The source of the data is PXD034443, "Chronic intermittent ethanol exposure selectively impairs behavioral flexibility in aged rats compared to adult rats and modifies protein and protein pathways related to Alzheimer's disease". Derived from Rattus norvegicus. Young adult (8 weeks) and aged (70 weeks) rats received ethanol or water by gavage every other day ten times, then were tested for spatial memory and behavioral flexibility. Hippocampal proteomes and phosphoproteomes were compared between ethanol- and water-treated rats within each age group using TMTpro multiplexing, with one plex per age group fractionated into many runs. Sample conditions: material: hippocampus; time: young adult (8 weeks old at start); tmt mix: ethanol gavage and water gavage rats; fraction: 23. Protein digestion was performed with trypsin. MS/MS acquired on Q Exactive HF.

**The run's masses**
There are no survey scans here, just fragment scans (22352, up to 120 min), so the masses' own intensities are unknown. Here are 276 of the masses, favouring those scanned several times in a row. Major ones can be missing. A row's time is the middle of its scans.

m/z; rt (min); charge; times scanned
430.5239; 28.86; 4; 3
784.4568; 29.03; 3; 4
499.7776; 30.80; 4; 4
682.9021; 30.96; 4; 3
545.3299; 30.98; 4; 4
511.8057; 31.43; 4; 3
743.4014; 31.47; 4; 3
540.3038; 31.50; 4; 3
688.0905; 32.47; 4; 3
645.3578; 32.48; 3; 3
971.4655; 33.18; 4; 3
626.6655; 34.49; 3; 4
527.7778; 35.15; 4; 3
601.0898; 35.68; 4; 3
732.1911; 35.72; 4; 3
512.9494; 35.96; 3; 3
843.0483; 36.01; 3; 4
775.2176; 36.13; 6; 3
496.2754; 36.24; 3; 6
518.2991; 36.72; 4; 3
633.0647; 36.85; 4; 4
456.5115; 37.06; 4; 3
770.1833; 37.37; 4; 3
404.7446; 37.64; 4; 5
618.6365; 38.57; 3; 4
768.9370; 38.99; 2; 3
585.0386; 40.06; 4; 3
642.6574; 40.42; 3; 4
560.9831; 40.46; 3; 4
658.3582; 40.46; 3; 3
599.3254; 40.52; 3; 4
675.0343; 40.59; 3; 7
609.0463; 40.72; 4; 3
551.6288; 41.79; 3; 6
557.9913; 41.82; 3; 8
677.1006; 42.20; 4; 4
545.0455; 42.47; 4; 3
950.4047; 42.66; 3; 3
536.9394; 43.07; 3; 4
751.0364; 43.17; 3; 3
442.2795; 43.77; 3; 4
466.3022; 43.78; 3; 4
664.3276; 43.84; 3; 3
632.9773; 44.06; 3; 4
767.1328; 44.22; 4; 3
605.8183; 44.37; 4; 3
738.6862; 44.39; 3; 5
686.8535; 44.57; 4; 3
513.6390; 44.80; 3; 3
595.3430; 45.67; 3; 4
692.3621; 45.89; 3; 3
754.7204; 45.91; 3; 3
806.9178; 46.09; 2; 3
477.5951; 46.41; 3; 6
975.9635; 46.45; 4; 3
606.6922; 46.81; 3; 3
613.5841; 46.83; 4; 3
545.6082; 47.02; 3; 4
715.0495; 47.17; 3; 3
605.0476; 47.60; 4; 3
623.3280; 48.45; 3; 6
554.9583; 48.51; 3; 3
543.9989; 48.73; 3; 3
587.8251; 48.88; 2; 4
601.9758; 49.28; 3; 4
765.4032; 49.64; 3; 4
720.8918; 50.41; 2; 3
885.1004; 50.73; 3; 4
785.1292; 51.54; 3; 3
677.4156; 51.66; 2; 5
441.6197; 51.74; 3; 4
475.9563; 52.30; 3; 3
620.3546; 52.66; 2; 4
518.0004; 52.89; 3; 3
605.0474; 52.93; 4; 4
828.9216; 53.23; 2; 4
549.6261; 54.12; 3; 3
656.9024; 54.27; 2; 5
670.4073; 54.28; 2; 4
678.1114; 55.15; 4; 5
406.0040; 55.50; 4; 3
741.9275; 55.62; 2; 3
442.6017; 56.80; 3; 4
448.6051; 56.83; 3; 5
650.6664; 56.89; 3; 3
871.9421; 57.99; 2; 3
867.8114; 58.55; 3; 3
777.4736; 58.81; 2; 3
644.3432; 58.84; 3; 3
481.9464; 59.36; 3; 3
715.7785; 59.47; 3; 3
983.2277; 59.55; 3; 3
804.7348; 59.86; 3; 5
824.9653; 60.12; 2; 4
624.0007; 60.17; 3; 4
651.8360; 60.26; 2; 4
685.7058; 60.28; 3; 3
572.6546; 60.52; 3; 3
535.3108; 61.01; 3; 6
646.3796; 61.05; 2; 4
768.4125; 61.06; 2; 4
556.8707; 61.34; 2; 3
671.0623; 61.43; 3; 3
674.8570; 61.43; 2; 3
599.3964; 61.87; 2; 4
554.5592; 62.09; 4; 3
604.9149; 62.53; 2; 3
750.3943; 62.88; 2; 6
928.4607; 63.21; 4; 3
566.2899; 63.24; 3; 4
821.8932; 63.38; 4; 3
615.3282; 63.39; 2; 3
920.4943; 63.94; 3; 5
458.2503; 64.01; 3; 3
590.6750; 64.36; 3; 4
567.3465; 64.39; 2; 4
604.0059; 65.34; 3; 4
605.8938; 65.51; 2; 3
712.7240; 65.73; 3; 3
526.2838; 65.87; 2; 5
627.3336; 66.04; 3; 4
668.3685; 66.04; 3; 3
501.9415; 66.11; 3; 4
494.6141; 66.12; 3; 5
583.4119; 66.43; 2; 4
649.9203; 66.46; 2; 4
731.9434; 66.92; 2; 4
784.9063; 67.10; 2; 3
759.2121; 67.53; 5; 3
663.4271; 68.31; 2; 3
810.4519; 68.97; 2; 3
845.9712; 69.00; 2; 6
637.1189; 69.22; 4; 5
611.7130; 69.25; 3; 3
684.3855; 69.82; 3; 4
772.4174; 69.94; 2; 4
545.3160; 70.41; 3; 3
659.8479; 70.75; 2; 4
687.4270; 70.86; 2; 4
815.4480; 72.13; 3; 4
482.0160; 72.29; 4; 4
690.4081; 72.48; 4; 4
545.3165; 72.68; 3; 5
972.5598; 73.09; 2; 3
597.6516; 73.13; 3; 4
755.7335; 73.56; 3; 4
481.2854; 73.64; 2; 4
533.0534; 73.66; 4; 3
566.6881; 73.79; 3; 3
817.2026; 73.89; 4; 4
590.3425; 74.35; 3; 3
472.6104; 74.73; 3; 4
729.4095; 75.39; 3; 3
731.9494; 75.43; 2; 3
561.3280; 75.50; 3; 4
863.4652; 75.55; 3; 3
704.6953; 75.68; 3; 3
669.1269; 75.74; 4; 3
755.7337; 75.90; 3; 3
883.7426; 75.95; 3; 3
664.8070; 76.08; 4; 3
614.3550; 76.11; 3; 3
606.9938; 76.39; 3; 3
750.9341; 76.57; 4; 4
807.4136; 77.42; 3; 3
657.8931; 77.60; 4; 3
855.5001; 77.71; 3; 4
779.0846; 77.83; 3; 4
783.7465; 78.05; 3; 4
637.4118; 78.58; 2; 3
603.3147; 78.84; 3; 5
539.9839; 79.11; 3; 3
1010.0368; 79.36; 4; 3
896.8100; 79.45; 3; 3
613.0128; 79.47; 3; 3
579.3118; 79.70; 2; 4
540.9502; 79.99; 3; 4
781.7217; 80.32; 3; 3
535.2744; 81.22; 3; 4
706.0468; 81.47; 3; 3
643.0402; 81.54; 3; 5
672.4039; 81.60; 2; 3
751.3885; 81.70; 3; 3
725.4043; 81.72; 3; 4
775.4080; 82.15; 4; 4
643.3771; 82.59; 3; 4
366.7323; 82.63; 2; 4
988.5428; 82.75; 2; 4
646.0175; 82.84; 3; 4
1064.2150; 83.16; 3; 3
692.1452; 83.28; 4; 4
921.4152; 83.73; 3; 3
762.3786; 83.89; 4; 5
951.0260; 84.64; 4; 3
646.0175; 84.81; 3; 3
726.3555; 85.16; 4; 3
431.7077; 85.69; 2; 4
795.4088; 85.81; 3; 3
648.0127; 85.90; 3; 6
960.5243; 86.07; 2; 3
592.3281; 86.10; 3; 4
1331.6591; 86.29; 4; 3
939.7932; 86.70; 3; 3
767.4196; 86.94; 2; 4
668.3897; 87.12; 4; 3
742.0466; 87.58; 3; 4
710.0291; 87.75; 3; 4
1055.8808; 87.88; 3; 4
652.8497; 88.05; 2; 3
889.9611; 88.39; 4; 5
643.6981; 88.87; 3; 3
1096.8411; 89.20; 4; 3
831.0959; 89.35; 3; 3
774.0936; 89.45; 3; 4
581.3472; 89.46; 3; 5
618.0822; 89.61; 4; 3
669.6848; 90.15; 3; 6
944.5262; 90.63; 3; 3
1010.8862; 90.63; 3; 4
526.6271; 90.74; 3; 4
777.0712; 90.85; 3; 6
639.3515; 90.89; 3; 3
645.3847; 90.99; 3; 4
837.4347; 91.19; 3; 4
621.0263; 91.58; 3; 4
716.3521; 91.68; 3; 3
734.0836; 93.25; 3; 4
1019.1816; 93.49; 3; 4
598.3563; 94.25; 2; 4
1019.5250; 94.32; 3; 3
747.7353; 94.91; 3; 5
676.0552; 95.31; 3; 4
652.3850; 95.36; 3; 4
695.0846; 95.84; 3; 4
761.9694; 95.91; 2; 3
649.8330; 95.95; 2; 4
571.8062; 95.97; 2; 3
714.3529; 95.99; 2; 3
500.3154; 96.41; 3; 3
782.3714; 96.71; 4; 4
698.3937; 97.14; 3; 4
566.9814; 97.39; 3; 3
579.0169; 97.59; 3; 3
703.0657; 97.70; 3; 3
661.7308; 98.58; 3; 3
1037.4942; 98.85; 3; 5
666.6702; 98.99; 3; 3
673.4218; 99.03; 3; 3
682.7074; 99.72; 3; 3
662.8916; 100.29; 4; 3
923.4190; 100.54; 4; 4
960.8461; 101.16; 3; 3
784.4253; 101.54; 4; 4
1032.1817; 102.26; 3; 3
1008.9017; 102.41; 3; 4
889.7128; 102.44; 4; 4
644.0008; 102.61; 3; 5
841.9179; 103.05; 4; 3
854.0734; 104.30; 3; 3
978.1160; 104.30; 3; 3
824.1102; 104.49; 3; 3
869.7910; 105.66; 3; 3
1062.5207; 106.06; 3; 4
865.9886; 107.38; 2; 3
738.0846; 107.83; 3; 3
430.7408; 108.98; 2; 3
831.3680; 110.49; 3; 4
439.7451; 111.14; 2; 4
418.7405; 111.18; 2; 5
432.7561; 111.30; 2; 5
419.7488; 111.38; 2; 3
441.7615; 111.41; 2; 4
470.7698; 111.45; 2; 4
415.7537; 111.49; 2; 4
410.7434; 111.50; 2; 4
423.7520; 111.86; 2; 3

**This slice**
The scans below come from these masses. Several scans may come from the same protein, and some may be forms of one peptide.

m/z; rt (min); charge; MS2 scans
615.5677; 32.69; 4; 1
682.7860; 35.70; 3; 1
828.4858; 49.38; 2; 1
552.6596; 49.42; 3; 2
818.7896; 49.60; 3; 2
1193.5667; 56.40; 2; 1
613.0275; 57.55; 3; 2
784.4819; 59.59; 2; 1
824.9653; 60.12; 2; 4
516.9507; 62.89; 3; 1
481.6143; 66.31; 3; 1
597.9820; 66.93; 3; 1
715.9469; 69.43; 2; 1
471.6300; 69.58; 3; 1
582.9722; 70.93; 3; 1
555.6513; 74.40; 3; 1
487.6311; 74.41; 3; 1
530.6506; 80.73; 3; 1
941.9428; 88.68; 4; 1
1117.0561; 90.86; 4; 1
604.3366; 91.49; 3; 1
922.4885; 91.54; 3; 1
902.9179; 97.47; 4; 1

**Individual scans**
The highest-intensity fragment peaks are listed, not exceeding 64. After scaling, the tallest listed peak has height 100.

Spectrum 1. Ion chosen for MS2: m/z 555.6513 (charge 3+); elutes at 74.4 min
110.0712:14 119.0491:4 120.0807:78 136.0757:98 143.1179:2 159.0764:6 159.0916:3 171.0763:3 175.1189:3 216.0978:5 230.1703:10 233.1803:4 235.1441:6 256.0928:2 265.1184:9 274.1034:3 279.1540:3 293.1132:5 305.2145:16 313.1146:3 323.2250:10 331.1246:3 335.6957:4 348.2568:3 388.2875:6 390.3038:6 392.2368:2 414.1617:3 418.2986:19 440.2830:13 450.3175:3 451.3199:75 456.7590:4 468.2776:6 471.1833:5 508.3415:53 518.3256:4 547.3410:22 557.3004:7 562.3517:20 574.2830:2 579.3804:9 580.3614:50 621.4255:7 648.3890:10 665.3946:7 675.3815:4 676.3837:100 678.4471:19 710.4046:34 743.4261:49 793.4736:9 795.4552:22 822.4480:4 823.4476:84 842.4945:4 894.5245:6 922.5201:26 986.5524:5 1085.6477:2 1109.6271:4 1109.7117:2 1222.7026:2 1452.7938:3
Peptide call: [TMTpro]-IEEFVYEK[TMTpro]
Reliability: 99%
Not ruled out: none in contention
Source protein: Endophilin-B1 (Sh3glb1, A6HW96)
Assigned peaks: 120.0807 F immonium | 136.0757 Y immonium | 265.1184 internal-YE-CO | 293.1132 internal-YE | 305.2145 whole tag | 390.3038 a1 | 418.2986 b1 | 451.3199 y1 | 547.3410 b2 | 562.3517 y2-H2O | 580.3614 y2 | 648.3890 a3 | 676.3837 b3 | 743.4261 y3 | 795.4552 a4 | 823.4476 b4 | 842.4945 y4 | 894.5245 a5 | 922.5201 b5

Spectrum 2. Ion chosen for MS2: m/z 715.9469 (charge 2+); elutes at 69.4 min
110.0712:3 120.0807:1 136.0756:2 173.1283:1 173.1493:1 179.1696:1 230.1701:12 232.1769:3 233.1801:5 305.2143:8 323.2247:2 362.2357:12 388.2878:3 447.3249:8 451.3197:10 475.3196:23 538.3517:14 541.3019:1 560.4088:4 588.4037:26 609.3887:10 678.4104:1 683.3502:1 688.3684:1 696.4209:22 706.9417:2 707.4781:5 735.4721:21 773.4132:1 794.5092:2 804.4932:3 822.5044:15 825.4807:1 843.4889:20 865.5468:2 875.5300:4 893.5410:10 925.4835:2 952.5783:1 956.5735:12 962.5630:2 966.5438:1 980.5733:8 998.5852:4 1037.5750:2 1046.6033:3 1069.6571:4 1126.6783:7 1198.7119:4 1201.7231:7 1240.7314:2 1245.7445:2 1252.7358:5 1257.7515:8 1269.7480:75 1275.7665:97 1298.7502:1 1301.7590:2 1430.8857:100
Peptide call: [TMTpro]-GLLFSASK[TMTpro]
Reliability: 99%
Not ruled out: none in contention
Source protein: SEC14-like protein 2 (Sec14l2, Q99MS0)
Assigned peaks: 120.0807 F immonium | 305.2143 whole tag | 362.2357 b1 | 447.3249 a2 | 451.3197 y1 | 475.3196 b2 | 538.3517 y2 | 560.4088 a3 | 588.4037 b3 | 609.3887 y3 | 678.4104 y4-H2O | 696.4209 y4 | 706.9417 precursor-H2O++ | 707.4781 a4 | 735.4721 b4 | 794.5092 a5 | 804.4932 b5-H2O | 822.5044 b5 | 825.4807 y5-H2O | 843.4889 y5 | 865.5468 a6 | 875.5300 b6-H2O | 893.5410 b6 | 952.5783 a7 | 956.5735 y6 | 962.5630 b7-H2O | 980.5733 b7 | 1069.6571 y7 | 1430.8857 precursor

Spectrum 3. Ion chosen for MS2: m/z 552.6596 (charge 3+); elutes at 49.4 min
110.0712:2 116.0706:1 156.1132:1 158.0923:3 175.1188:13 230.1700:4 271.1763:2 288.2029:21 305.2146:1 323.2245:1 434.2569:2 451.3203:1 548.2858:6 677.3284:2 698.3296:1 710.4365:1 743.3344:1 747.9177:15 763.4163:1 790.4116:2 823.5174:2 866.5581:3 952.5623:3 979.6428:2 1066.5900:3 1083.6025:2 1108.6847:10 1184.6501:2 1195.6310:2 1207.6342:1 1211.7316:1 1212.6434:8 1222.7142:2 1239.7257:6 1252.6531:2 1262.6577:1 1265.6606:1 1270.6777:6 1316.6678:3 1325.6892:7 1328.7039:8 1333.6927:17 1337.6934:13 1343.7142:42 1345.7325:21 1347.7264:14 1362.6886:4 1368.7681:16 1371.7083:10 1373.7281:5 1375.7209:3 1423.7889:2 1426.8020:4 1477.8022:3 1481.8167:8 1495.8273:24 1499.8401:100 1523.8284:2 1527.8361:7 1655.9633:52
Peptide call: [TMTpro]-K[TMTpro]ELEMEIR
Reliability: 98%
Not ruled out: none in contention
Source protein: IQ motif containing with AAA domain 1 (Iqca1, F1LX47)
Assigned peaks: 158.0923 y1-NH3 | 175.1188 y1 | 271.1763 y2-NH3 | 288.2029 y2 | 305.2146 whole tag | 548.2858 y4 | 677.3284 y5 | 790.4116 y6 | 866.5581 b2 | 979.6428 b3 | 1108.6847 b4 | 1211.7316 a5 | 1239.7257 b5 | 1368.7681 b6 | 1655.9633 precursor

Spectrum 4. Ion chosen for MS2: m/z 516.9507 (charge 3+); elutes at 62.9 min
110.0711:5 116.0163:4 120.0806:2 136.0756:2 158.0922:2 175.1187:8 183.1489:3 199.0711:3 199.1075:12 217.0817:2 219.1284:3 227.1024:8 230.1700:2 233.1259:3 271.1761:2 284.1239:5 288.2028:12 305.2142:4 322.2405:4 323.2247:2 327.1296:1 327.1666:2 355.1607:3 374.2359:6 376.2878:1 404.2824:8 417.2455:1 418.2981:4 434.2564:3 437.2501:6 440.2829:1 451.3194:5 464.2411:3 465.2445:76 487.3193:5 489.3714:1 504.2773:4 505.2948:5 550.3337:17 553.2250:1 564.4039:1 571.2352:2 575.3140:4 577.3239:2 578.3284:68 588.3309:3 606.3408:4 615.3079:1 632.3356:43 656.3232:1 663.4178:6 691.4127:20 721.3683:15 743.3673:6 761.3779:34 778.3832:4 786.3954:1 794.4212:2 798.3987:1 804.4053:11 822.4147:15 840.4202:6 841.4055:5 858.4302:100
Peptide call: [TMTpro]-C[Carbamidomethyl]LLPEGASELR
Reliability: 99%
Not ruled out: none in contention
Source protein: Aminopeptidase B (Rnpep, O09175)
Assigned peaks: 158.0922 y1-NH3 | 175.1187 y1 | 199.0711 internal-SE-H2O | 199.1075 internal-PE-CO | 217.0817 internal-SE | 227.1024 internal-PE | 271.1761 y2-NH3 | 284.1239 internal-PEG | 288.2028 y2 | 305.2142 whole tag | 355.1607 internal-PEGA | 417.2455 y3 | 437.2501 a1 | 465.2445 b1 | 504.2773 y4 | 550.3337 a2 | 571.2352 internal-PEGASE | 575.3140 y5 | 578.3284 b2 | 615.3079 y6-NH3 | 632.3356 y6 | 663.4178 a3 | 691.4127 b3 | 743.3673 y7-H2O | 761.3779 y7 | 840.4202 y8-H2O | 841.4055 y8-NH3 | 858.4302 y8

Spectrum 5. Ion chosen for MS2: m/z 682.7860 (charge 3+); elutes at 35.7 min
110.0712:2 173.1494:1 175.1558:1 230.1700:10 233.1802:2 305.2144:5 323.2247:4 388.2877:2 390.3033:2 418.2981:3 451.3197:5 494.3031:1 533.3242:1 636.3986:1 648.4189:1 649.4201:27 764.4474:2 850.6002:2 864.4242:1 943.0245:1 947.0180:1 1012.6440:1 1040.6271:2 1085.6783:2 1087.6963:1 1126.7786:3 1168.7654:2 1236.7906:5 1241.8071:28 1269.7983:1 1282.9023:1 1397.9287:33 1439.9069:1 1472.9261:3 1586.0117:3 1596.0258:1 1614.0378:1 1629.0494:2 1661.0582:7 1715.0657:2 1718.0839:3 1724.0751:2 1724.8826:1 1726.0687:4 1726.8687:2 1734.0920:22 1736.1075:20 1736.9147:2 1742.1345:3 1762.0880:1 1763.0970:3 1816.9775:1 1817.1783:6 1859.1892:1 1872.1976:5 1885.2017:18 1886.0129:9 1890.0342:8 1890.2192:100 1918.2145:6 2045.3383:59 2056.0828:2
Peptide call: [TMTpro]-IK[TMTpro]K[TMTpro]DPTK[TMTpro]
Reliability: 98%
Not ruled out: none in contention
Source protein: Glycogen phosphorylase, brain form (Pygb, P53534)
Assigned peaks: 305.2144 whole tag | 390.3033 a1 | 418.2981 b1 | 451.3197 y1 | 649.4201 y3 | 764.4474 y4 | 850.6002 b2 | 1282.9023 b3 | 1397.9287 b4 | 1596.0258 b6 | 1629.0494 y6

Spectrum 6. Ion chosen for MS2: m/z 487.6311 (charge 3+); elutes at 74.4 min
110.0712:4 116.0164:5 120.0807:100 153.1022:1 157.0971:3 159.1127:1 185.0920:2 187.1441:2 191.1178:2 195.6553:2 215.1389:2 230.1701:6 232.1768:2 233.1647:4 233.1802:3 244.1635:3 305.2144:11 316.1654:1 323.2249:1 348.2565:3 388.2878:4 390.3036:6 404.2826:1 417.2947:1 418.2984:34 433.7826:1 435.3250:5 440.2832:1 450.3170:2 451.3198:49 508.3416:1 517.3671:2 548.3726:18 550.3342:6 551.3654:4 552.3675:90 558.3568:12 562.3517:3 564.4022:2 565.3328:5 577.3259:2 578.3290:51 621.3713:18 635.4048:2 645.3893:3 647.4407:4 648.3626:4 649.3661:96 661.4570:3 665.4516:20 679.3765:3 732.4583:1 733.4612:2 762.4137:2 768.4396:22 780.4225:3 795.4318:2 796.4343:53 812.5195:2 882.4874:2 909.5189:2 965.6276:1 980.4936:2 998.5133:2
Peptide call: [TMTpro]-LC[Carbamidomethyl]AFITK[TMTpro]
Reliability: 50%
Not ruled out: [TMTpro]-LC[Carbamidomethyl]AFLTK[TMTpro] (50%)
Source protein: Regulating synaptic membrane exocytosis protein 2 (Rims2, Q9JIS1)
Assigned peaks for the first candidate: 120.0807 F immonium | 187.1441 internal-IT-CO | 215.1389 internal-IT | 305.2144 whole tag | 390.3036 a1 | 418.2984 b1 | 451.3198 y1 | 550.3342 a2 | 552.3675 y2 | 578.3290 b2 | 621.3713 a3 | 647.4407 y3-H2O | 649.3661 b3 | 665.4516 y3 | 768.4396 a4 | 796.4343 b4 | 812.5195 y4 | 909.5189 b5

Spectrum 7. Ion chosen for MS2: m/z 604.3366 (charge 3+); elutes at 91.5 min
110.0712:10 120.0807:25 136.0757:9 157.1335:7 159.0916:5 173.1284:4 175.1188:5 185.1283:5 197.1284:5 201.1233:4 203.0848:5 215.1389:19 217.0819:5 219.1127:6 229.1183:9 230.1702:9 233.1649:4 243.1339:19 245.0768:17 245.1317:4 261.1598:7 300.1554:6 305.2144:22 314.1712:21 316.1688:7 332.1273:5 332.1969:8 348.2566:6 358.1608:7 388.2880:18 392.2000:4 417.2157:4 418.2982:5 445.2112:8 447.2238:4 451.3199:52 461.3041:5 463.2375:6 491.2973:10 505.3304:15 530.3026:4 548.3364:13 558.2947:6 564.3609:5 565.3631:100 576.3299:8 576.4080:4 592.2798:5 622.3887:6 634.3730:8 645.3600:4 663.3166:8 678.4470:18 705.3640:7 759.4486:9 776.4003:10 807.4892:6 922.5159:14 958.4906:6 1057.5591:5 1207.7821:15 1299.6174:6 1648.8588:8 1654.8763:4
Peptide call: LEAMLFAIDEINK[TMTpro]
Reliability: 99%
Not ruled out: none in contention
Source protein: Metabotropic glutamate receptor 3 (Grm3, P31422)
Assigned peaks: 120.0807 F immonium | 157.1335 internal-AI-CO | 185.1283 internal-AI | 201.1233 internal-ID-CO | 203.0848 internal-AM | 215.1389 a2 | 217.0819 internal-DE-CO | 219.1127 internal-FA | 229.1183 internal-ID | 233.1649 internal-LF-CO | 243.1339 b2 | 245.0768 internal-DE | 245.1317 internal-ML | 261.1598 internal-LF | 300.1554 internal-AID | 305.2144 whole tag | 314.1712 b3 | 316.1688 internal-AML | 332.1273 internal-EAM | 332.1969 internal-LFA | 358.1608 internal-IDE | 392.2000 internal-MLF | 417.2157 a4 | 445.2112 b4 | 447.2238 internal-FAID | 451.3199 y1 | 463.2375 internal-AMLF | 530.3026 a5 | 548.3364 y2-NH3 | 558.2947 b5 | 565.3631 y2 | 678.4470 y3 | 705.3640 b6 | 776.4003 b7 | 807.4892 y4 | 922.5159 y5

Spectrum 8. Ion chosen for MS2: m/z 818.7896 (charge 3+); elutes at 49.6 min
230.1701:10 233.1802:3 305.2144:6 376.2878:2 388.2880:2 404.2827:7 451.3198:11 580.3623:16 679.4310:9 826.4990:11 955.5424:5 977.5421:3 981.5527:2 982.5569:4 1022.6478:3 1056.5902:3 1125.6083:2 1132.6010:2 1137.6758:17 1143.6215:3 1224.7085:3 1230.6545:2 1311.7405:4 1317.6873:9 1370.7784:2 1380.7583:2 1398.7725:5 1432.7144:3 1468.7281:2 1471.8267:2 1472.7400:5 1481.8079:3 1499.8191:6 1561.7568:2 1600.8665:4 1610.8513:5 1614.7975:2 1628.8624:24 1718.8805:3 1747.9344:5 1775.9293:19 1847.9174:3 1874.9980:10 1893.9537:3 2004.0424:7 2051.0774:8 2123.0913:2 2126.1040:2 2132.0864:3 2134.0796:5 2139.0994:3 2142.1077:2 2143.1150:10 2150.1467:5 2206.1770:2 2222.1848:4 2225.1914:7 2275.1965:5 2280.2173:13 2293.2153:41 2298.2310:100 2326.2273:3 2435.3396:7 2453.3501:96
Peptide call: [TMTpro]-VGK[TMTpro]EDSSSTEFVEK[TMTpro]
Reliability: 99%
Not ruled out: none in contention
Source protein: Sorting nexin-2 (Snx2, F7ENB2)
Assigned peaks: 305.2144 whole tag | 376.2878 a1 | 404.2827 b1 | 451.3198 y1 | 580.3623 y2 | 679.4310 y3 | 826.4990 y4 | 955.5424 y5 | 1022.6478 b4 | 1056.5902 y6 | 1125.6083 y7-H2O | 1137.6758 b5 | 1143.6215 y7 | 1224.7085 b6 | 1230.6545 y8 | 1311.7405 b7 | 1317.6873 y9 | 1370.7784 a8 | 1380.7583 b8-H2O | 1398.7725 b8 | 1432.7144 y10 | 1471.8267 a9 | 1481.8079 b9-H2O | 1499.8191 b9 | 1561.7568 y11 | 1600.8665 a10 | 1610.8513 b10-H2O | 1628.8624 b10 | 1747.9344 a11 | 1775.9293 b11 | 1874.9980 b12 | 2004.0424 b13 | 2051.0774 y13

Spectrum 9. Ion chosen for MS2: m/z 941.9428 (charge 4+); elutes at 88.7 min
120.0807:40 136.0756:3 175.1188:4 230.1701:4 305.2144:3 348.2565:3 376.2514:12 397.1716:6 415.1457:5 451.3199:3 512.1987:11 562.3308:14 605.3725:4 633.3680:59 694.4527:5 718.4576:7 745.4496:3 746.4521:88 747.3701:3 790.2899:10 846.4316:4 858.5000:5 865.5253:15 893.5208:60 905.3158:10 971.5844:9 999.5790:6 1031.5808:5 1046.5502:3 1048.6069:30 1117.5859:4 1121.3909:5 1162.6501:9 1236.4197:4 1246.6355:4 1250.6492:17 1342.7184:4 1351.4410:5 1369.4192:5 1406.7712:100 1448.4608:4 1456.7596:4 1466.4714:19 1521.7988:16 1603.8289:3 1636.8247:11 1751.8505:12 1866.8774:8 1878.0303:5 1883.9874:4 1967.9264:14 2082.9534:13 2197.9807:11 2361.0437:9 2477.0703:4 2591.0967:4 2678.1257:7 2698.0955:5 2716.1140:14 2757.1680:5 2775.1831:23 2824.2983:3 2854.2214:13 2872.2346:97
Peptide call: [TMTpro]-AWALFPPSDDYDDTDDDDPFNPQESK[TMTpro]R
Reliability: 99%
Not ruled out: none in contention
Source protein: Protein tweety homolog 1 (Ttyh1, P0C5X8)
Assigned peaks: 120.0807 F immonium | 136.0756 Y immonium | 175.1188 y1 | 305.2144 whole tag | 348.2565 a1 | 376.2514 b1 | 397.1716 internal-PPSD | 415.1457 internal-PSDD | 512.1987 internal-PPSDD | 562.3308 b2 | 605.3725 a3 | 633.3680 b3 | 694.4527 y3 | 718.4576 a4 | 746.4521 b4 | 865.5253 a5 | 893.5208 b5 | 1031.5808 y6-NH3 | 1048.6069 y6 | 1162.6501 y7 | 1406.7712 y9 | 1521.7988 y10 | 1636.8247 y11 | 1751.8505 y12 | 1866.8774 y13 | 1967.9264 y14 | 2082.9534 y15 | 2197.9807 y16 | 2361.0437 y17 | 2591.0967 y19 | 2678.1257 y20 | 2757.1680 y21-H2O | 2775.1831 y21 | 2854.2214 y22-H2O | 2872.2346 y22

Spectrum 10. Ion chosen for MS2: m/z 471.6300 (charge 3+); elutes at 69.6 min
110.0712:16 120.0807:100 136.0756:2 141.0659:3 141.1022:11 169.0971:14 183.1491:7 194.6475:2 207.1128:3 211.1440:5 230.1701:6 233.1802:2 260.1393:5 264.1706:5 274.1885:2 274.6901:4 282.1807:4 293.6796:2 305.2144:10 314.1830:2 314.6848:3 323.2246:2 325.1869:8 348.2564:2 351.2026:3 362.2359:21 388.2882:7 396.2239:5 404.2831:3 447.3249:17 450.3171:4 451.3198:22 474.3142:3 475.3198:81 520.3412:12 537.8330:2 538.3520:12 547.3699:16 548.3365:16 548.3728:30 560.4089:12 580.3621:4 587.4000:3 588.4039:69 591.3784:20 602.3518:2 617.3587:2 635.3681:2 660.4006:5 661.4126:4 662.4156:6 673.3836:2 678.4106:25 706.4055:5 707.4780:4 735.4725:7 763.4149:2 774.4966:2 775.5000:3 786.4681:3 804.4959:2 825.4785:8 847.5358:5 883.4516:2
Relative to scan 2, this peptide measures about 18.01 Da lighter. Shared peaks include scan 2's b1, b2, b3, b4 and y1. Shifted by that mass: scan 2's y2 to 520.3412, y3 to 591.3784, y4 to 678.4106, y5 to 825.4785.
Peptide call: [TMTpro]-GLLFSAS[Dehydrated]K[TMTpro]
Reliability: 80%
Not ruled out: [TMTpro]-GLLFS[Dehydrated]ASK[TMTpro] (5%); something unlisted (15%)
Source protein: SEC14-like protein 2 (Sec14l2, Q99MS0)
Assigned peaks for the first candidate: 120.0807 F immonium | 141.0659 internal-AS[Dehydrated] | 305.2144 whole tag | 362.2359 b1 | 447.3249 a2 | 451.3198 y1 | 475.3198 b2 | 520.3412 y2 | 560.4089 a3 | 588.4039 b3 | 591.3784 y3 | 660.4006 y4-H2O | 678.4106 y4 | 707.4780 a4 | 735.4725 b4 | 804.4959 b5-H2O | 825.4785 y5

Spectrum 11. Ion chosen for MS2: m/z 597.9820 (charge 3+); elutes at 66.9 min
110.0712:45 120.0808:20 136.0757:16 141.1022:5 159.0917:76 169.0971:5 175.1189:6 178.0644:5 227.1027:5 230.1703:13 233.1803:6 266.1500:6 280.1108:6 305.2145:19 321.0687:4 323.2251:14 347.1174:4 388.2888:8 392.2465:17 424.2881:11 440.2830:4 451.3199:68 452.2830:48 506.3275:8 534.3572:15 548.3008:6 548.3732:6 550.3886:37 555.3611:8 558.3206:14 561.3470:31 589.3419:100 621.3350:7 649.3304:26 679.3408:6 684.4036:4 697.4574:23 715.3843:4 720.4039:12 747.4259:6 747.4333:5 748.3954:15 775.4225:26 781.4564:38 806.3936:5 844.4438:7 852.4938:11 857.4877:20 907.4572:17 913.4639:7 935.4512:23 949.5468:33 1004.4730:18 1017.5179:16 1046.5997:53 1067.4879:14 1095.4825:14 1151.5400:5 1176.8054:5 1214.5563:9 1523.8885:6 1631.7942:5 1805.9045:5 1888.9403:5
Peptide call: [TMTpro]-FHWC[Carbamidomethyl]C[Carbamidomethyl]FVK[TMTpro]
Reliability: 99%
Not ruled out: none in contention
Source protein: Protein Wnt-4 (Wnt4, Q9QXQ5)
Assigned peaks: 110.0712 H immonium | 120.0808 F immonium | 159.0917 W immonium | 305.2145 whole tag | 321.0687 internal-C[Carbamidomethyl]C[Carbamidomethyl] | 347.1174 internal-WC[Carbamidomethyl] | 424.2881 a1 | 451.3199 y1 | 452.2830 b1 | 550.3886 y2 | 561.3470 a2 | 589.3419 b2 | 697.4574 y3 | 747.4259 a3 | 775.4225 b3 | 857.4877 y4 | 907.4572 a4 | 935.4512 b4 | 1017.5179 y5 | 1067.4879 a5 | 1095.4825 b5

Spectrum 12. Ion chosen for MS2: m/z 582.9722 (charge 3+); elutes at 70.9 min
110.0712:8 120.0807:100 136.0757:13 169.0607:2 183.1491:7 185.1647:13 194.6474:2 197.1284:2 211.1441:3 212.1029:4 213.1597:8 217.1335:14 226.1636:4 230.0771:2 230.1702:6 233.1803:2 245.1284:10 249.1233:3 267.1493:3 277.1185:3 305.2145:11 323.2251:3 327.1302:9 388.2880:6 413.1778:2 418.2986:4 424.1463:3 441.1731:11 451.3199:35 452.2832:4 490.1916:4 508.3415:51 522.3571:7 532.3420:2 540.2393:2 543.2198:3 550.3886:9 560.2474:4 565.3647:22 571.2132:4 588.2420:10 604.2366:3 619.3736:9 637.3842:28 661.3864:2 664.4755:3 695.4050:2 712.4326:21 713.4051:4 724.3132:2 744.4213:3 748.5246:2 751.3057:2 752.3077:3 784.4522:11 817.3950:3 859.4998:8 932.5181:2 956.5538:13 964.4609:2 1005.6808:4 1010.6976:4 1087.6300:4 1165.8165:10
Peptide call: VLYPNDNFFEGK[TMTpro]
Reliability: 75%
Not ruled out: something unlisted (25%)
Source protein: Glycogen phosphorylase, brain form (Pygb, P53534) (or a close relative), if the peptide is right
Assigned peaks: 120.0807 F immonium | 136.0757 Y immonium | 185.1647 a2 | 212.1029 internal-PN | 213.1597 b2 | 226.1636 y1++ | 230.0771 internal-ND | 249.1233 internal-FE-CO | 277.1185 internal-FE | 305.2145 whole tag | 327.1302 internal-PND | 441.1731 internal-PNDN | 451.3199 y1 | 490.1916 internal-YPND | 508.3415 y2 | 588.2420 internal-PNDNF | 619.3736 y3-H2O | 637.3842 y3 | 784.4522 y4

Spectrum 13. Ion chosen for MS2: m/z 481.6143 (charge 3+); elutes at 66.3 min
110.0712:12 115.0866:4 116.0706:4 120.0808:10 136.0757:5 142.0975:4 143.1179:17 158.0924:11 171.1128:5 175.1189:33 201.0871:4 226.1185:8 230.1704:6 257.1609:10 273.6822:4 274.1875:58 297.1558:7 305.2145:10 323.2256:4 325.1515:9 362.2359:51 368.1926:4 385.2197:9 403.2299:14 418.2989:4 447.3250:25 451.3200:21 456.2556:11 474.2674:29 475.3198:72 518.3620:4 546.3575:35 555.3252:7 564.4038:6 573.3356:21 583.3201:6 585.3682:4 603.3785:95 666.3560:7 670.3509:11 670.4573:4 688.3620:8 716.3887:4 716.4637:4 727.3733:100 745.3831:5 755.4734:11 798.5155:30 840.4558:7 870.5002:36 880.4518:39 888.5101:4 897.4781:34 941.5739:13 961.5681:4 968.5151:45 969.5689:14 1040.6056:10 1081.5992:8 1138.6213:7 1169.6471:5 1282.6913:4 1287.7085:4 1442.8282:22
Peptide call: [TMTpro]-GIAGLGD[Dehydrated]VAEVR
Reliability: 55%
Not ruled out: something unlisted (45%)
Source protein: Glycogen phosphorylase, brain form (Pygb, P53534), if the peptide is right
Assigned peaks: 143.1179 internal-GL-CO | 158.0924 y1-NH3 | 171.1128 internal-GL | 175.1189 y1 | 201.0871 internal-AE | 257.1609 y2-NH3 | 274.1875 y2 | 305.2145 whole tag | 325.1515 internal-GLGD[Dehydrated] | 362.2359 b1 | 385.2197 y3-H2O | 403.2299 y3 | 447.3250 a2 | 456.2556 y4-H2O | 474.2674 y4 | 475.3198 b2 | 518.3620 a3 | 546.3575 b3 | 555.3252 y5-H2O | 573.3356 y5 | 585.3682 b4-H2O | 603.3785 b4 | 670.3509 y6 | 716.4637 b5 | 727.3733 y7 | 755.4734 b6-H2O | 840.4558 y8 | 870.5002 b7 | 880.4518 y9-NH3 | 897.4781 y9 | 941.5739 a8 | 968.5151 y10 | 969.5689 b8 | 1040.6056 b9 | 1081.5992 y11 | 1169.6471 b10 | 1442.8282 precursor

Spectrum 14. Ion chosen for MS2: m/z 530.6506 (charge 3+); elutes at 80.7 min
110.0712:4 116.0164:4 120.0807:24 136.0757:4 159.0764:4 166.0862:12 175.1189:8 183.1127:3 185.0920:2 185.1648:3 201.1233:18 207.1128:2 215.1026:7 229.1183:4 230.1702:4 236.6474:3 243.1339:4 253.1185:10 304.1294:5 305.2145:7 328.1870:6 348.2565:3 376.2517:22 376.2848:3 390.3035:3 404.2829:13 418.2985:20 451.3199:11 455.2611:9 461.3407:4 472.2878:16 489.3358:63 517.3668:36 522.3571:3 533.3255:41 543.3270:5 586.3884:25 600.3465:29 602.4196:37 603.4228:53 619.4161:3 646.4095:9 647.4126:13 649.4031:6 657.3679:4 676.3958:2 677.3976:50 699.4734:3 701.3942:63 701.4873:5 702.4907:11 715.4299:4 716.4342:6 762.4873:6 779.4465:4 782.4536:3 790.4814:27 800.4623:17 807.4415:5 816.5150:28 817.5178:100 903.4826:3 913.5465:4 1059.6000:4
Peptide call: [TMTpro]-LVC[Carbamidomethyl]LVTGAPSIR
Reliability: 99%
Not ruled out: none in contention
Source protein: Aspartate--tRNA ligase, mitochondrial (Dars2, Q3KRD0)
Assigned peaks: 175.1189 y1 | 236.6474 y4++ | 305.2145 whole tag | 390.3035 a1 | 418.2985 b1 | 455.2611 y4-NH3 | 472.2878 y4 | 517.3668 b2 | 543.3270 y5 | 600.3465 y6 | 649.4031 a3 | 677.3976 b3 | 701.3942 y7 | 762.4873 a4 | 782.4536 y8-H2O | 790.4814 b4 | 800.4623 y8 | 913.5465 y9

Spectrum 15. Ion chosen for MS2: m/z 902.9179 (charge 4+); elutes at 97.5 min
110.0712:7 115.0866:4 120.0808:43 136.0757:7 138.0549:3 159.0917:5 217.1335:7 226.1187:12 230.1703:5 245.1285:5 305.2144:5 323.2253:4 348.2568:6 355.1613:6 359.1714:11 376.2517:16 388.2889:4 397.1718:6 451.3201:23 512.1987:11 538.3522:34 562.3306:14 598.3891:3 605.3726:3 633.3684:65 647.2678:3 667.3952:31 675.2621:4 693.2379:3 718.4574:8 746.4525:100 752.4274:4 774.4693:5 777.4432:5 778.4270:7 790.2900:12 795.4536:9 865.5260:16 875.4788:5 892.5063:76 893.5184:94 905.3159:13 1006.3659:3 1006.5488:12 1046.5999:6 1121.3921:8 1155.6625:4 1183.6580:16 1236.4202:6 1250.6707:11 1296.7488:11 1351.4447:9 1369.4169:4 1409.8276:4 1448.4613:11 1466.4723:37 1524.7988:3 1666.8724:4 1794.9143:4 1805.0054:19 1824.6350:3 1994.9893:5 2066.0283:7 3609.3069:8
Relative to scan 9, this peptide measures about 156.10 Da lighter. Recurring here: scan 9's b1, b2, b3, b4 and b5. Moved by the same mass: scan 9's y3 to 538.3522 (y2 here), y6 to 892.5063 (y5 here), y7 to 1006.5488 (y6 here), y9 to 1250.6707 (y8 here).
Peptide call: [TMTpro]-AWALFPPSDDYDDTDDDDPFNPQESK[TMTpro]
Reliability: 90%
Not ruled out: none in contention
Source protein: Protein tweety homolog 1 (Ttyh1, P0C5X8)
Assigned peaks: 120.0808 F immonium | 136.0757 Y immonium | 159.0917 W immonium | 217.1335 internal-FP-CO | 226.1187 internal-PQ | 245.1285 internal-FP | 305.2144 whole tag | 348.2568 a1 | 355.1613 internal-PQE | 359.1714 internal-PFN | 376.2517 b1 | 397.1718 internal-PPSD | 451.3201 y1 | 512.1987 internal-PPSDD | 538.3522 y2 | 562.3306 b2 | 605.3726 a3 | 633.3684 b3 | 667.3952 y3 | 675.2621 internal-PPSDDY | 693.2379 internal-PSDDYD | 718.4574 a4 | 746.4525 b4 | 777.4432 y4-H2O | 778.4270 y4-NH3 | 795.4536 y4 | 865.5260 a5 | 875.4788 y5-NH3 | 892.5063 y5 | 893.5184 b5 | 1006.5488 y6 | 1250.6707 y8

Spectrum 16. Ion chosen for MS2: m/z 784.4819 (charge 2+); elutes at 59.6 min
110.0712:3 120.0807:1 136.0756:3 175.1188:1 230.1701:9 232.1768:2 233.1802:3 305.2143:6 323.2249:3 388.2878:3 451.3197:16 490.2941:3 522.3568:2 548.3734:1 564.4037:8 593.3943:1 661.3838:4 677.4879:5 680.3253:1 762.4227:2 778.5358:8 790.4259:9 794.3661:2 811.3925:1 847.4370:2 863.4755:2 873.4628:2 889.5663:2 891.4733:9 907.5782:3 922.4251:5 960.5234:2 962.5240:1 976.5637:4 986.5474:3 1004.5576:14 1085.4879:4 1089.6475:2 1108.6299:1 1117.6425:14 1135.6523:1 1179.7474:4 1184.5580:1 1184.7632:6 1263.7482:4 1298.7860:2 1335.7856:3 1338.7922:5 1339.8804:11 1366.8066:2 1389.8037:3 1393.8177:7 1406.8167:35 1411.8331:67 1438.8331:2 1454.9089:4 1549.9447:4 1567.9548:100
Peptide call: [Acetyl]-ADK[TMTpro]ETLLK[TMTpro]
Reliability: 99%
Not ruled out: none in contention
Source protein: Protein HTATIP2 (Htatip2, B0BNF8)
Assigned peaks: 305.2143 whole tag | 451.3197 y1 | 564.4037 y2 | 661.3838 b3 | 677.4879 y3 | 778.5358 y4 | 790.4259 b4 | 863.4755 a5 | 873.4628 b5-H2O | 889.5663 y5-H2O | 891.4733 b5 | 907.5782 y5 | 976.5637 a6 | 986.5474 b6-H2O | 1004.5576 b6 | 1089.6475 a7 | 1117.6425 b7 | 1339.8804 y6 | 1454.9089 y7 | 1567.9548 precursor

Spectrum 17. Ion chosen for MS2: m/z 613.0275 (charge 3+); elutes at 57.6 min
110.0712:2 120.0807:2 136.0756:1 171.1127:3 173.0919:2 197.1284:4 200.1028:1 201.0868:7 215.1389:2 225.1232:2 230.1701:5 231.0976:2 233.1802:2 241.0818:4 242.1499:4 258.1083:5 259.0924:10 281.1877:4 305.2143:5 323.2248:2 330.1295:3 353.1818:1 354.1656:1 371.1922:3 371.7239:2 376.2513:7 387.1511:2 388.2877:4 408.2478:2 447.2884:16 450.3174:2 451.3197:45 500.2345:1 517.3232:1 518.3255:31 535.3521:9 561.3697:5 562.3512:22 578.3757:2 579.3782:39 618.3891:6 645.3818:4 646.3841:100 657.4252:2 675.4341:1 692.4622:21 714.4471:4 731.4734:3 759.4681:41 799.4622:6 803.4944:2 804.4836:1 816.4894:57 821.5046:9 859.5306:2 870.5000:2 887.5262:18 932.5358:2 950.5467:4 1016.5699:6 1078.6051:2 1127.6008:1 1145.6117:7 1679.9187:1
Peptide call: [TMTpro]-AAAQLGAEELQK[TMTpro]
Reliability: 99%
Not ruled out: none in contention
Source protein: Golgin subfamily A member 2 (Golga2, Q62839)
Assigned peaks: 171.1127 internal-LG | 173.0919 internal-AE-CO | 200.1028 internal-AQ | 201.0868 internal-AE | 231.0976 internal-EE-CO | 241.0818 internal-EE-H2O | 242.1499 internal-QL | 258.1083 internal-GAE | 259.0924 internal-EE | 305.2143 whole tag | 330.1295 internal-AEE | 353.1818 internal-ELQ-H2O | 371.1922 internal-ELQ | 376.2513 b1 | 387.1511 internal-GAEE | 447.2884 b2 | 451.3197 y1 | 500.2345 internal-EELQ | 518.3255 b3 | 561.3697 y2-H2O | 562.3512 y2-NH3 | 579.3782 y2 | 618.3891 a4 | 646.3841 b4 | 675.4341 y3-NH3 | 692.4622 y3 | 731.4734 a5 | 759.4681 b5 | 799.4622 b6-NH3 | 803.4944 y4-H2O | 804.4836 y4-NH3 | 816.4894 b6 | 821.5046 y4 | 859.5306 a7 | 870.5000 b7-NH3 | 887.5262 b7 | 932.5358 y5-H2O | 950.5467 y5 | 1016.5699 b8 | 1078.6051 y7 | 1127.6008 b9-H2O | 1145.6117 b9

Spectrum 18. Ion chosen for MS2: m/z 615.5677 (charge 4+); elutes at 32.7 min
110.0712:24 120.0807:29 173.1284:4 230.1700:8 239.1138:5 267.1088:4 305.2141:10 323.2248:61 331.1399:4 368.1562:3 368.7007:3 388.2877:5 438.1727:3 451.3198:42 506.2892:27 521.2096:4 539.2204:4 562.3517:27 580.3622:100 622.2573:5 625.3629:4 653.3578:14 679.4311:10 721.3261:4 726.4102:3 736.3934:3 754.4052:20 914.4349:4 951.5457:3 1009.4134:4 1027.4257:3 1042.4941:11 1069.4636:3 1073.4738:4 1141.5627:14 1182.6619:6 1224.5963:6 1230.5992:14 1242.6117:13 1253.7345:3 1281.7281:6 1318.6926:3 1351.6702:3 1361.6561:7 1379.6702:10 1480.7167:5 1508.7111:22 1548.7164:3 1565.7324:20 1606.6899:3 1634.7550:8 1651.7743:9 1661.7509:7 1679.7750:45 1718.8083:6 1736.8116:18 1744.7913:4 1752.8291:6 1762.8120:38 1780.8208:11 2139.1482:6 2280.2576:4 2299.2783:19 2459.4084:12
Peptide call: [TMTpro]-NSFTC[Carbamidomethyl]QVTHEGNTVEK[TMTpro]
Reliability: 99%
Not ruled out: none in contention
Source protein: Ig lambda-2 chain C region (P20767)
Assigned peaks: 110.0712 H immonium | 120.0807 F immonium | 239.1138 internal-TH | 267.1088 internal-HE | 305.2141 whole tag | 368.1562 internal-THE | 438.1727 internal-HEGN | 451.3198 y1 | 506.2892 b2 | 562.3517 y2-H2O | 580.3622 y2 | 625.3629 a3 | 653.3578 b3 | 679.4311 y3 | 726.4102 a4 | 736.3934 b4-H2O | 754.4052 b4 | 914.4349 b5 | 951.5457 y6 | 1042.4941 b6 | 1141.5627 b7 | 1224.5963 b8-H2O | 1242.6117 b8 | 1318.6926 y9 | 1351.6702 a9 | 1361.6561 b9-H2O | 1379.6702 b9 | 1480.7167 a10 | 1508.7111 b10 | 1548.7164 b11-NH3 | 1565.7324 b11 | 1651.7743 a12 | 1661.7509 b12-H2O | 1679.7750 b12 | 1752.8291 a13 | 1762.8120 b13-H2O | 1780.8208 b13

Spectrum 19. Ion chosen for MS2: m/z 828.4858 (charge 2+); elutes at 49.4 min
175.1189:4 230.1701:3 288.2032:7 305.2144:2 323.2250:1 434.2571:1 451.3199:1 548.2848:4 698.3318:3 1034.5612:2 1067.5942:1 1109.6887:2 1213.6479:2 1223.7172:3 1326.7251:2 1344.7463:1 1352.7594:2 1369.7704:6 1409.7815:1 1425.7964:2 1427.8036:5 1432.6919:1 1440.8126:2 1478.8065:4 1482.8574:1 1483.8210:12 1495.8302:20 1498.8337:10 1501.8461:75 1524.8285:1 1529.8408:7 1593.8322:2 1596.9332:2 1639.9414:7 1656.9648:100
Same neutral mass as scan 3, in a different charge state and at about the same time. Shared peaks include scan 3's y1, y2 and y4.
Peptide call: [TMTpro]-K[TMTpro]ELEMEIR
Reliability: 80%
Not ruled out: something unlisted (20%)
Source protein: IQ motif containing with AAA domain 1 (Iqca1, F1LX47), if the peptide is right
Assigned peaks: 175.1189 y1 | 288.2032 y2 | 305.2144 whole tag | 548.2848 y4

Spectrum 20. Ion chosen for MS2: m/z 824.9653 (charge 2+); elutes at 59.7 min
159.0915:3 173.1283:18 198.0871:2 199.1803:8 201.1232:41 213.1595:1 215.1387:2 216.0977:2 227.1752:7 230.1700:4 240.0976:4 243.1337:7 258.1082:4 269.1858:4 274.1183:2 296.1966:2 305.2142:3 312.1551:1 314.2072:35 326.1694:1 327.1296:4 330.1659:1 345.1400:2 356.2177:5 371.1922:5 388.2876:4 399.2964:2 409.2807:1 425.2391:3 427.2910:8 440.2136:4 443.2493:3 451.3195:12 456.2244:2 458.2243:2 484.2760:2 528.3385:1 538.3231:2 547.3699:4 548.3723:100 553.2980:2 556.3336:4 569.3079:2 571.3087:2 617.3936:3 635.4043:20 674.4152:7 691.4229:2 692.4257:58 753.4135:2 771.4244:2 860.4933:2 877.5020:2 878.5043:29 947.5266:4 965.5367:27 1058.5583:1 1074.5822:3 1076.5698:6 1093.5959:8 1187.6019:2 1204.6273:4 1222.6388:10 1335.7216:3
Peptide call: TVIIEQSWGSPK[TMTpro]
Reliability: 99%
Not ruled out: none in contention
Source protein: 60 kDa heat shock protein, mitochondrial (Hspd1, P63039)
Assigned peaks: 159.0915 W immonium | 173.1283 a2 | 198.0871 internal-QS-H2O | 199.1803 internal-II-CO | 201.1232 b2 | 213.1595 internal-VI | 215.1387 internal-IE-CO | 216.0977 internal-QS | 227.1752 internal-II | 240.0976 internal-EQ-H2O | 243.1337 internal-IE | 258.1082 internal-EQ | 274.1183 internal-SW | 296.1966 b3-H2O | 305.2142 whole tag | 314.2072 b3 | 327.1296 internal-EQS-H2O | 345.1400 internal-EQS | 356.2177 internal-IIE | 371.1922 internal-IEQ | 399.2964 a4 | 409.2807 b4-H2O | 427.2910 b4 | 451.3195 y1 | 458.2243 internal-IEQS | 484.2760 internal-IIEQ | 528.3385 a5 | 538.3231 b5-H2O | 548.3723 y2 | 556.3336 b5 | 617.3936 y3-H2O | 635.4043 y3 | 674.4152 y4-H2O | 692.4257 y4 | 753.4135 b7-H2O | 771.4244 b7 | 860.4933 y5-H2O | 878.5043 y5 | 947.5266 y6-H2O | 965.5367 y6 | 1076.5698 y7-NH3 | 1093.5959 y7 | 1204.6273 y8-H2O | 1222.6388 y8 | 1335.7216 y9

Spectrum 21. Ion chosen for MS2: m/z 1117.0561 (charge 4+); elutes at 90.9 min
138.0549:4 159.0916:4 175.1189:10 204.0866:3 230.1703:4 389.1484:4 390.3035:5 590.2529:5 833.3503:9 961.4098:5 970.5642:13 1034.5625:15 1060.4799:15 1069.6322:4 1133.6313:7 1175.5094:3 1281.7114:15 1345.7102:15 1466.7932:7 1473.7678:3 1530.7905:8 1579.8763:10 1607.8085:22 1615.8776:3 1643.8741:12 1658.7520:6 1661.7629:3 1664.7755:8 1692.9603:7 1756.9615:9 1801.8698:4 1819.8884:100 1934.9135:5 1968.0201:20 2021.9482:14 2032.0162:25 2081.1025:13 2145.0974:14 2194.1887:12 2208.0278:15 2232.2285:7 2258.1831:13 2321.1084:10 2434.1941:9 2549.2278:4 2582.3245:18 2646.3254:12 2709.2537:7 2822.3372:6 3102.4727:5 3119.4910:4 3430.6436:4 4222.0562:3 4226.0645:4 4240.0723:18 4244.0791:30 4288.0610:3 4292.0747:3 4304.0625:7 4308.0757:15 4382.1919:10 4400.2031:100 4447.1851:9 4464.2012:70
Peptide call: [TMTpro]-IM[Oxidation]RPTDVPDQGLLC[Carbamidomethyl]DLLWSDPDK[TMTpro]DVQGWGENDR
Reliability: 99%
Not ruled out: none in contention
Source protein: Serine/threonine-protein phosphatase PP1-alpha catalytic subunit (Ppp1ca, P62138)
Assigned peaks: 159.0916 W immonium | 175.1189 y1 | 389.1484 internal-LC[Carbamidomethyl]D | 390.3035 a1 | 590.2529 y5 | 833.3503 y7 | 961.4098 y8 | 970.5642 b6-CH4SO | 1034.5625 b6 | 1060.4799 y9 | 1069.6322 b7-CH4SO | 1133.6313 b7 | 1175.5094 y10 | 1281.7114 b9-CH4SO | 1345.7102 b9 | 1466.7932 b11-CH4SO | 1473.7678 b10 | 1530.7905 b11 | 1579.8763 b12-CH4SO | 1607.8085 y11 | 1615.8776 a12 | 1643.8741 b12 | 1692.9603 b13-CH4SO | 1756.9615 b13 | 1801.8698 y13-H2O | 1819.8884 y13 | 1934.9135 y14 | 1968.0201 b15-CH4SO | 2021.9482 y15 | 2032.0162 b15 | 2081.1025 b16-CH4SO | 2145.0974 b16 | 2194.1887 b17-CH4SO | 2208.0278 y16 | 2258.1831 b17 | 2321.1084 y17 | 2434.1941 y18 | 2549.2278 y19 | 2582.3245 b20-CH4SO | 2646.3254 b20 | 2709.2537 y20 | 2822.3372 y21 | 3102.4727 y24-H2O

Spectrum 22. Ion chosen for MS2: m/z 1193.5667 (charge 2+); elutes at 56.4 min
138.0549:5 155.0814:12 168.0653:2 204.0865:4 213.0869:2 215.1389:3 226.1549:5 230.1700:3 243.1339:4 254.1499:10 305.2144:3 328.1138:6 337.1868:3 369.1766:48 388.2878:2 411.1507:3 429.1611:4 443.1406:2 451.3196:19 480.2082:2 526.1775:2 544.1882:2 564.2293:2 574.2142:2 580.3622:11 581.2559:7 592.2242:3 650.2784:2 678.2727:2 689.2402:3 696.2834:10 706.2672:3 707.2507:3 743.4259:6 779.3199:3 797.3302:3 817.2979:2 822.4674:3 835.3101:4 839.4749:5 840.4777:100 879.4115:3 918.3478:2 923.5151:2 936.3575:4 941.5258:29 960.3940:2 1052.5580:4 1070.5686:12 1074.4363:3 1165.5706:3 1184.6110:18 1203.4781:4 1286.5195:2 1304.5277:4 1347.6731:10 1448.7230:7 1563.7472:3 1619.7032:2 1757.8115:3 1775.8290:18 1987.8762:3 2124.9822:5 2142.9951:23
Peptide call: IEPGVDPDDTYNETPYEK[TMTpro]
Reliability: 99%
Not ruled out: none in contention
Source protein: Aminopeptidase B (Rnpep, O09175)
Assigned peaks: 155.0814 internal-PG | 213.0869 internal-DP | 215.1389 a2 | 243.1339 b2 | 254.1499 internal-PGV | 305.2144 whole tag | 328.1138 internal-DPD | 369.1766 internal-PGVD | 429.1611 internal-PDDT | 443.1406 internal-DPDD | 451.3196 y1 | 580.3622 y2 | 581.2559 internal-PGVDPD | 592.2242 internal-PDDTY | 706.2672 internal-PDDTYN | 743.4259 y3 | 822.4674 y4-H2O | 840.4777 y4 | 879.4115 y12-H2O++ | 923.5151 y5-H2O | 941.5258 y5 | 1052.5580 y6-H2O | 1070.5686 y6 | 1184.6110 y7 | 1347.6731 y8 | 1448.7230 y9 | 1563.7472 y10 | 1757.8115 y12-H2O | 1775.8290 y12

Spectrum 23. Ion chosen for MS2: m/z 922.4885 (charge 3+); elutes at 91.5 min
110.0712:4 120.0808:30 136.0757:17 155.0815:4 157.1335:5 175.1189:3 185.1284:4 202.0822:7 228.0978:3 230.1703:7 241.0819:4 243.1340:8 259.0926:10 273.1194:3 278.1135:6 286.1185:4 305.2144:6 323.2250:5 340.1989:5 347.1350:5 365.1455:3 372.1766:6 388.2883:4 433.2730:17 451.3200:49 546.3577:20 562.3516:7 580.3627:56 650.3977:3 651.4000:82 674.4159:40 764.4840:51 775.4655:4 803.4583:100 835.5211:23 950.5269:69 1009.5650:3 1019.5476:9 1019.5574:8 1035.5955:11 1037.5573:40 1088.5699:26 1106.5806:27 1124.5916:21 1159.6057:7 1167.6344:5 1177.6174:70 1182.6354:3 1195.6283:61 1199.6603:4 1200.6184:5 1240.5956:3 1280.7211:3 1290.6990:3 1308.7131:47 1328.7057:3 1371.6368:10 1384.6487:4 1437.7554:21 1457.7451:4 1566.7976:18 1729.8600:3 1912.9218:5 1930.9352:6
Peptide call: [TMTpro]-QLQEFSSAIEEYNSALAEK[TMTpro]
Reliability: 99%
Not ruled out: none in contention
Source protein: Centromere/kinetochore protein zw10 homolog (Zw10, Q4V8C2)
Assigned peaks: 120.0808 F immonium | 136.0757 Y immonium | 157.1335 internal-AI-CO | 185.1284 internal-AI | 202.0822 internal-NS | 241.0819 internal-EE-H2O | 243.1340 internal-IE | 259.0926 internal-EE | 273.1194 internal-NSA | 278.1135 internal-YN | 305.2144 whole tag | 347.1350 internal-YNS-H2O | 365.1455 internal-YNS | 372.1766 internal-IEE | 433.2730 b1 | 451.3200 y1 | 546.3577 b2 | 562.3516 y2-H2O | 580.3627 y2 | 651.4000 y3 | 674.4159 b3 | 764.4840 y4 | 775.4655 a4 | 803.4583 b4 | 835.5211 y5 | 950.5269 b5 | 1009.5650 a6 | 1019.5476 b6-H2O | 1037.5573 b6 | 1106.5806 b7-H2O | 1124.5916 b7 | 1167.6344 a8 | 1177.6174 b8-H2O | 1182.6354 y8-NH3 | 1195.6283 b8 | 1199.6603 y8 | 1280.7211 a9 | 1290.6990 b9-H2O | 1308.7131 b9 | 1328.7057 y9 | 1437.7554 b10 | 1457.7451 y10 | 1566.7976 b11 | 1729.8600 b12 | 1912.9218 b14-H2O | 1930.9352 b14

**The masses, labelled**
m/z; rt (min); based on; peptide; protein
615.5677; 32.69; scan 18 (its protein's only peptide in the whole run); [TMTpro]-NSFTC[Carbamidomethyl]QVTHEGNTVEK[TMTpro]; Ig lambda-2 chain C region (P20767) (rests on one peptide)
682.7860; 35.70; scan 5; [TMTpro]-IK[TMTpro]K[TMTpro]DPTK[TMTpro]; Pygb
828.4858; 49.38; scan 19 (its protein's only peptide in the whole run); [TMTpro]-K[TMTpro]ELEMEIR (uncertain); Iqca1, if the peptide is right (rests on one peptide)
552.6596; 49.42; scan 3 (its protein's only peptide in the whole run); [TMTpro]-K[TMTpro]ELEMEIR; Iqca1 (rests on one peptide)
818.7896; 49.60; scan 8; [TMTpro]-VGK[TMTpro]EDSSSTEFVEK[TMTpro]; Snx2
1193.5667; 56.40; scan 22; IEPGVDPDDTYNETPYEK[TMTpro]; Rnpep
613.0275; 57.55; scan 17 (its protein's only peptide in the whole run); [TMTpro]-AAAQLGAEELQK[TMTpro]; Golga2 (rests on one peptide)
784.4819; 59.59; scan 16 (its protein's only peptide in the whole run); [Acetyl]-ADK[TMTpro]ETLLK[TMTpro]; Htatip2 (rests on one peptide)
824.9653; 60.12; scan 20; TVIIEQSWGSPK[TMTpro]; Hspd1
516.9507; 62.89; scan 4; [TMTpro]-C[Carbamidomethyl]LLPEGASELR; Rnpep
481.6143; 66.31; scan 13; [TMTpro]-GIAGLGD[Dehydrated]VAEVR (uncertain); Pygb, if the peptide is right
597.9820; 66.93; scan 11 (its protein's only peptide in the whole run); [TMTpro]-FHWC[Carbamidomethyl]C[Carbamidomethyl]FVK[TMTpro]; Wnt4 (rests on one peptide)
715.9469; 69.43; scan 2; [TMTpro]-GLLFSASK[TMTpro]; Sec14l2
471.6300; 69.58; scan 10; [TMTpro]-GLLFSAS[Dehydrated]K[TMTpro] (site uncertain); Sec14l2
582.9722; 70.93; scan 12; VLYPNDNFFEGK[TMTpro] (uncertain); Pygb (or a close relative), if the peptide is right
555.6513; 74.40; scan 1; [TMTpro]-IEEFVYEK[TMTpro]; Sh3glb1
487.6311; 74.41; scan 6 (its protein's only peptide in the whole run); [TMTpro]-LC[Carbamidomethyl]AFITK[TMTpro] (I or L uncertain); Rims2 (rests on one peptide)
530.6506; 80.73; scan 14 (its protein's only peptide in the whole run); [TMTpro]-LVC[Carbamidomethyl]LVTGAPSIR; Dars2 (rests on one peptide)
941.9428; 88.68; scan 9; [TMTpro]-AWALFPPSDDYDDTDDDDPFNPQESK[TMTpro]R; Ttyh1
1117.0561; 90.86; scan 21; [TMTpro]-IM[Oxidation]RPTDVPDQGLLC[Carbamidomethyl]DLLWSDPDK[TMTpro]DVQGWGENDR; Ppp1ca
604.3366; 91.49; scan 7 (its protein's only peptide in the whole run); LEAMLFAIDEINK[TMTpro]; Grm3 (rests on one peptide)
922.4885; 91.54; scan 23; [TMTpro]-QLQEFSSAIEEYNSALAEK[TMTpro]; Zw10
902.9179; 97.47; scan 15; [TMTpro]-AWALFPPSDDYDDTDDDDPFNPQESK[TMTpro]; Ttyh1

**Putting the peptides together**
- Scans 4 and 22: 2 peptides of Aminopeptidase B (Rnpep, O09175). These scans cover residues 69-79 and 399-416 of its 650 residues.
- Scans 9 and 15: 2 peptides of Protein tweety homolog 1 (Ttyh1, P0C5X8). These scans cover residues 416-442 of its 450 residues.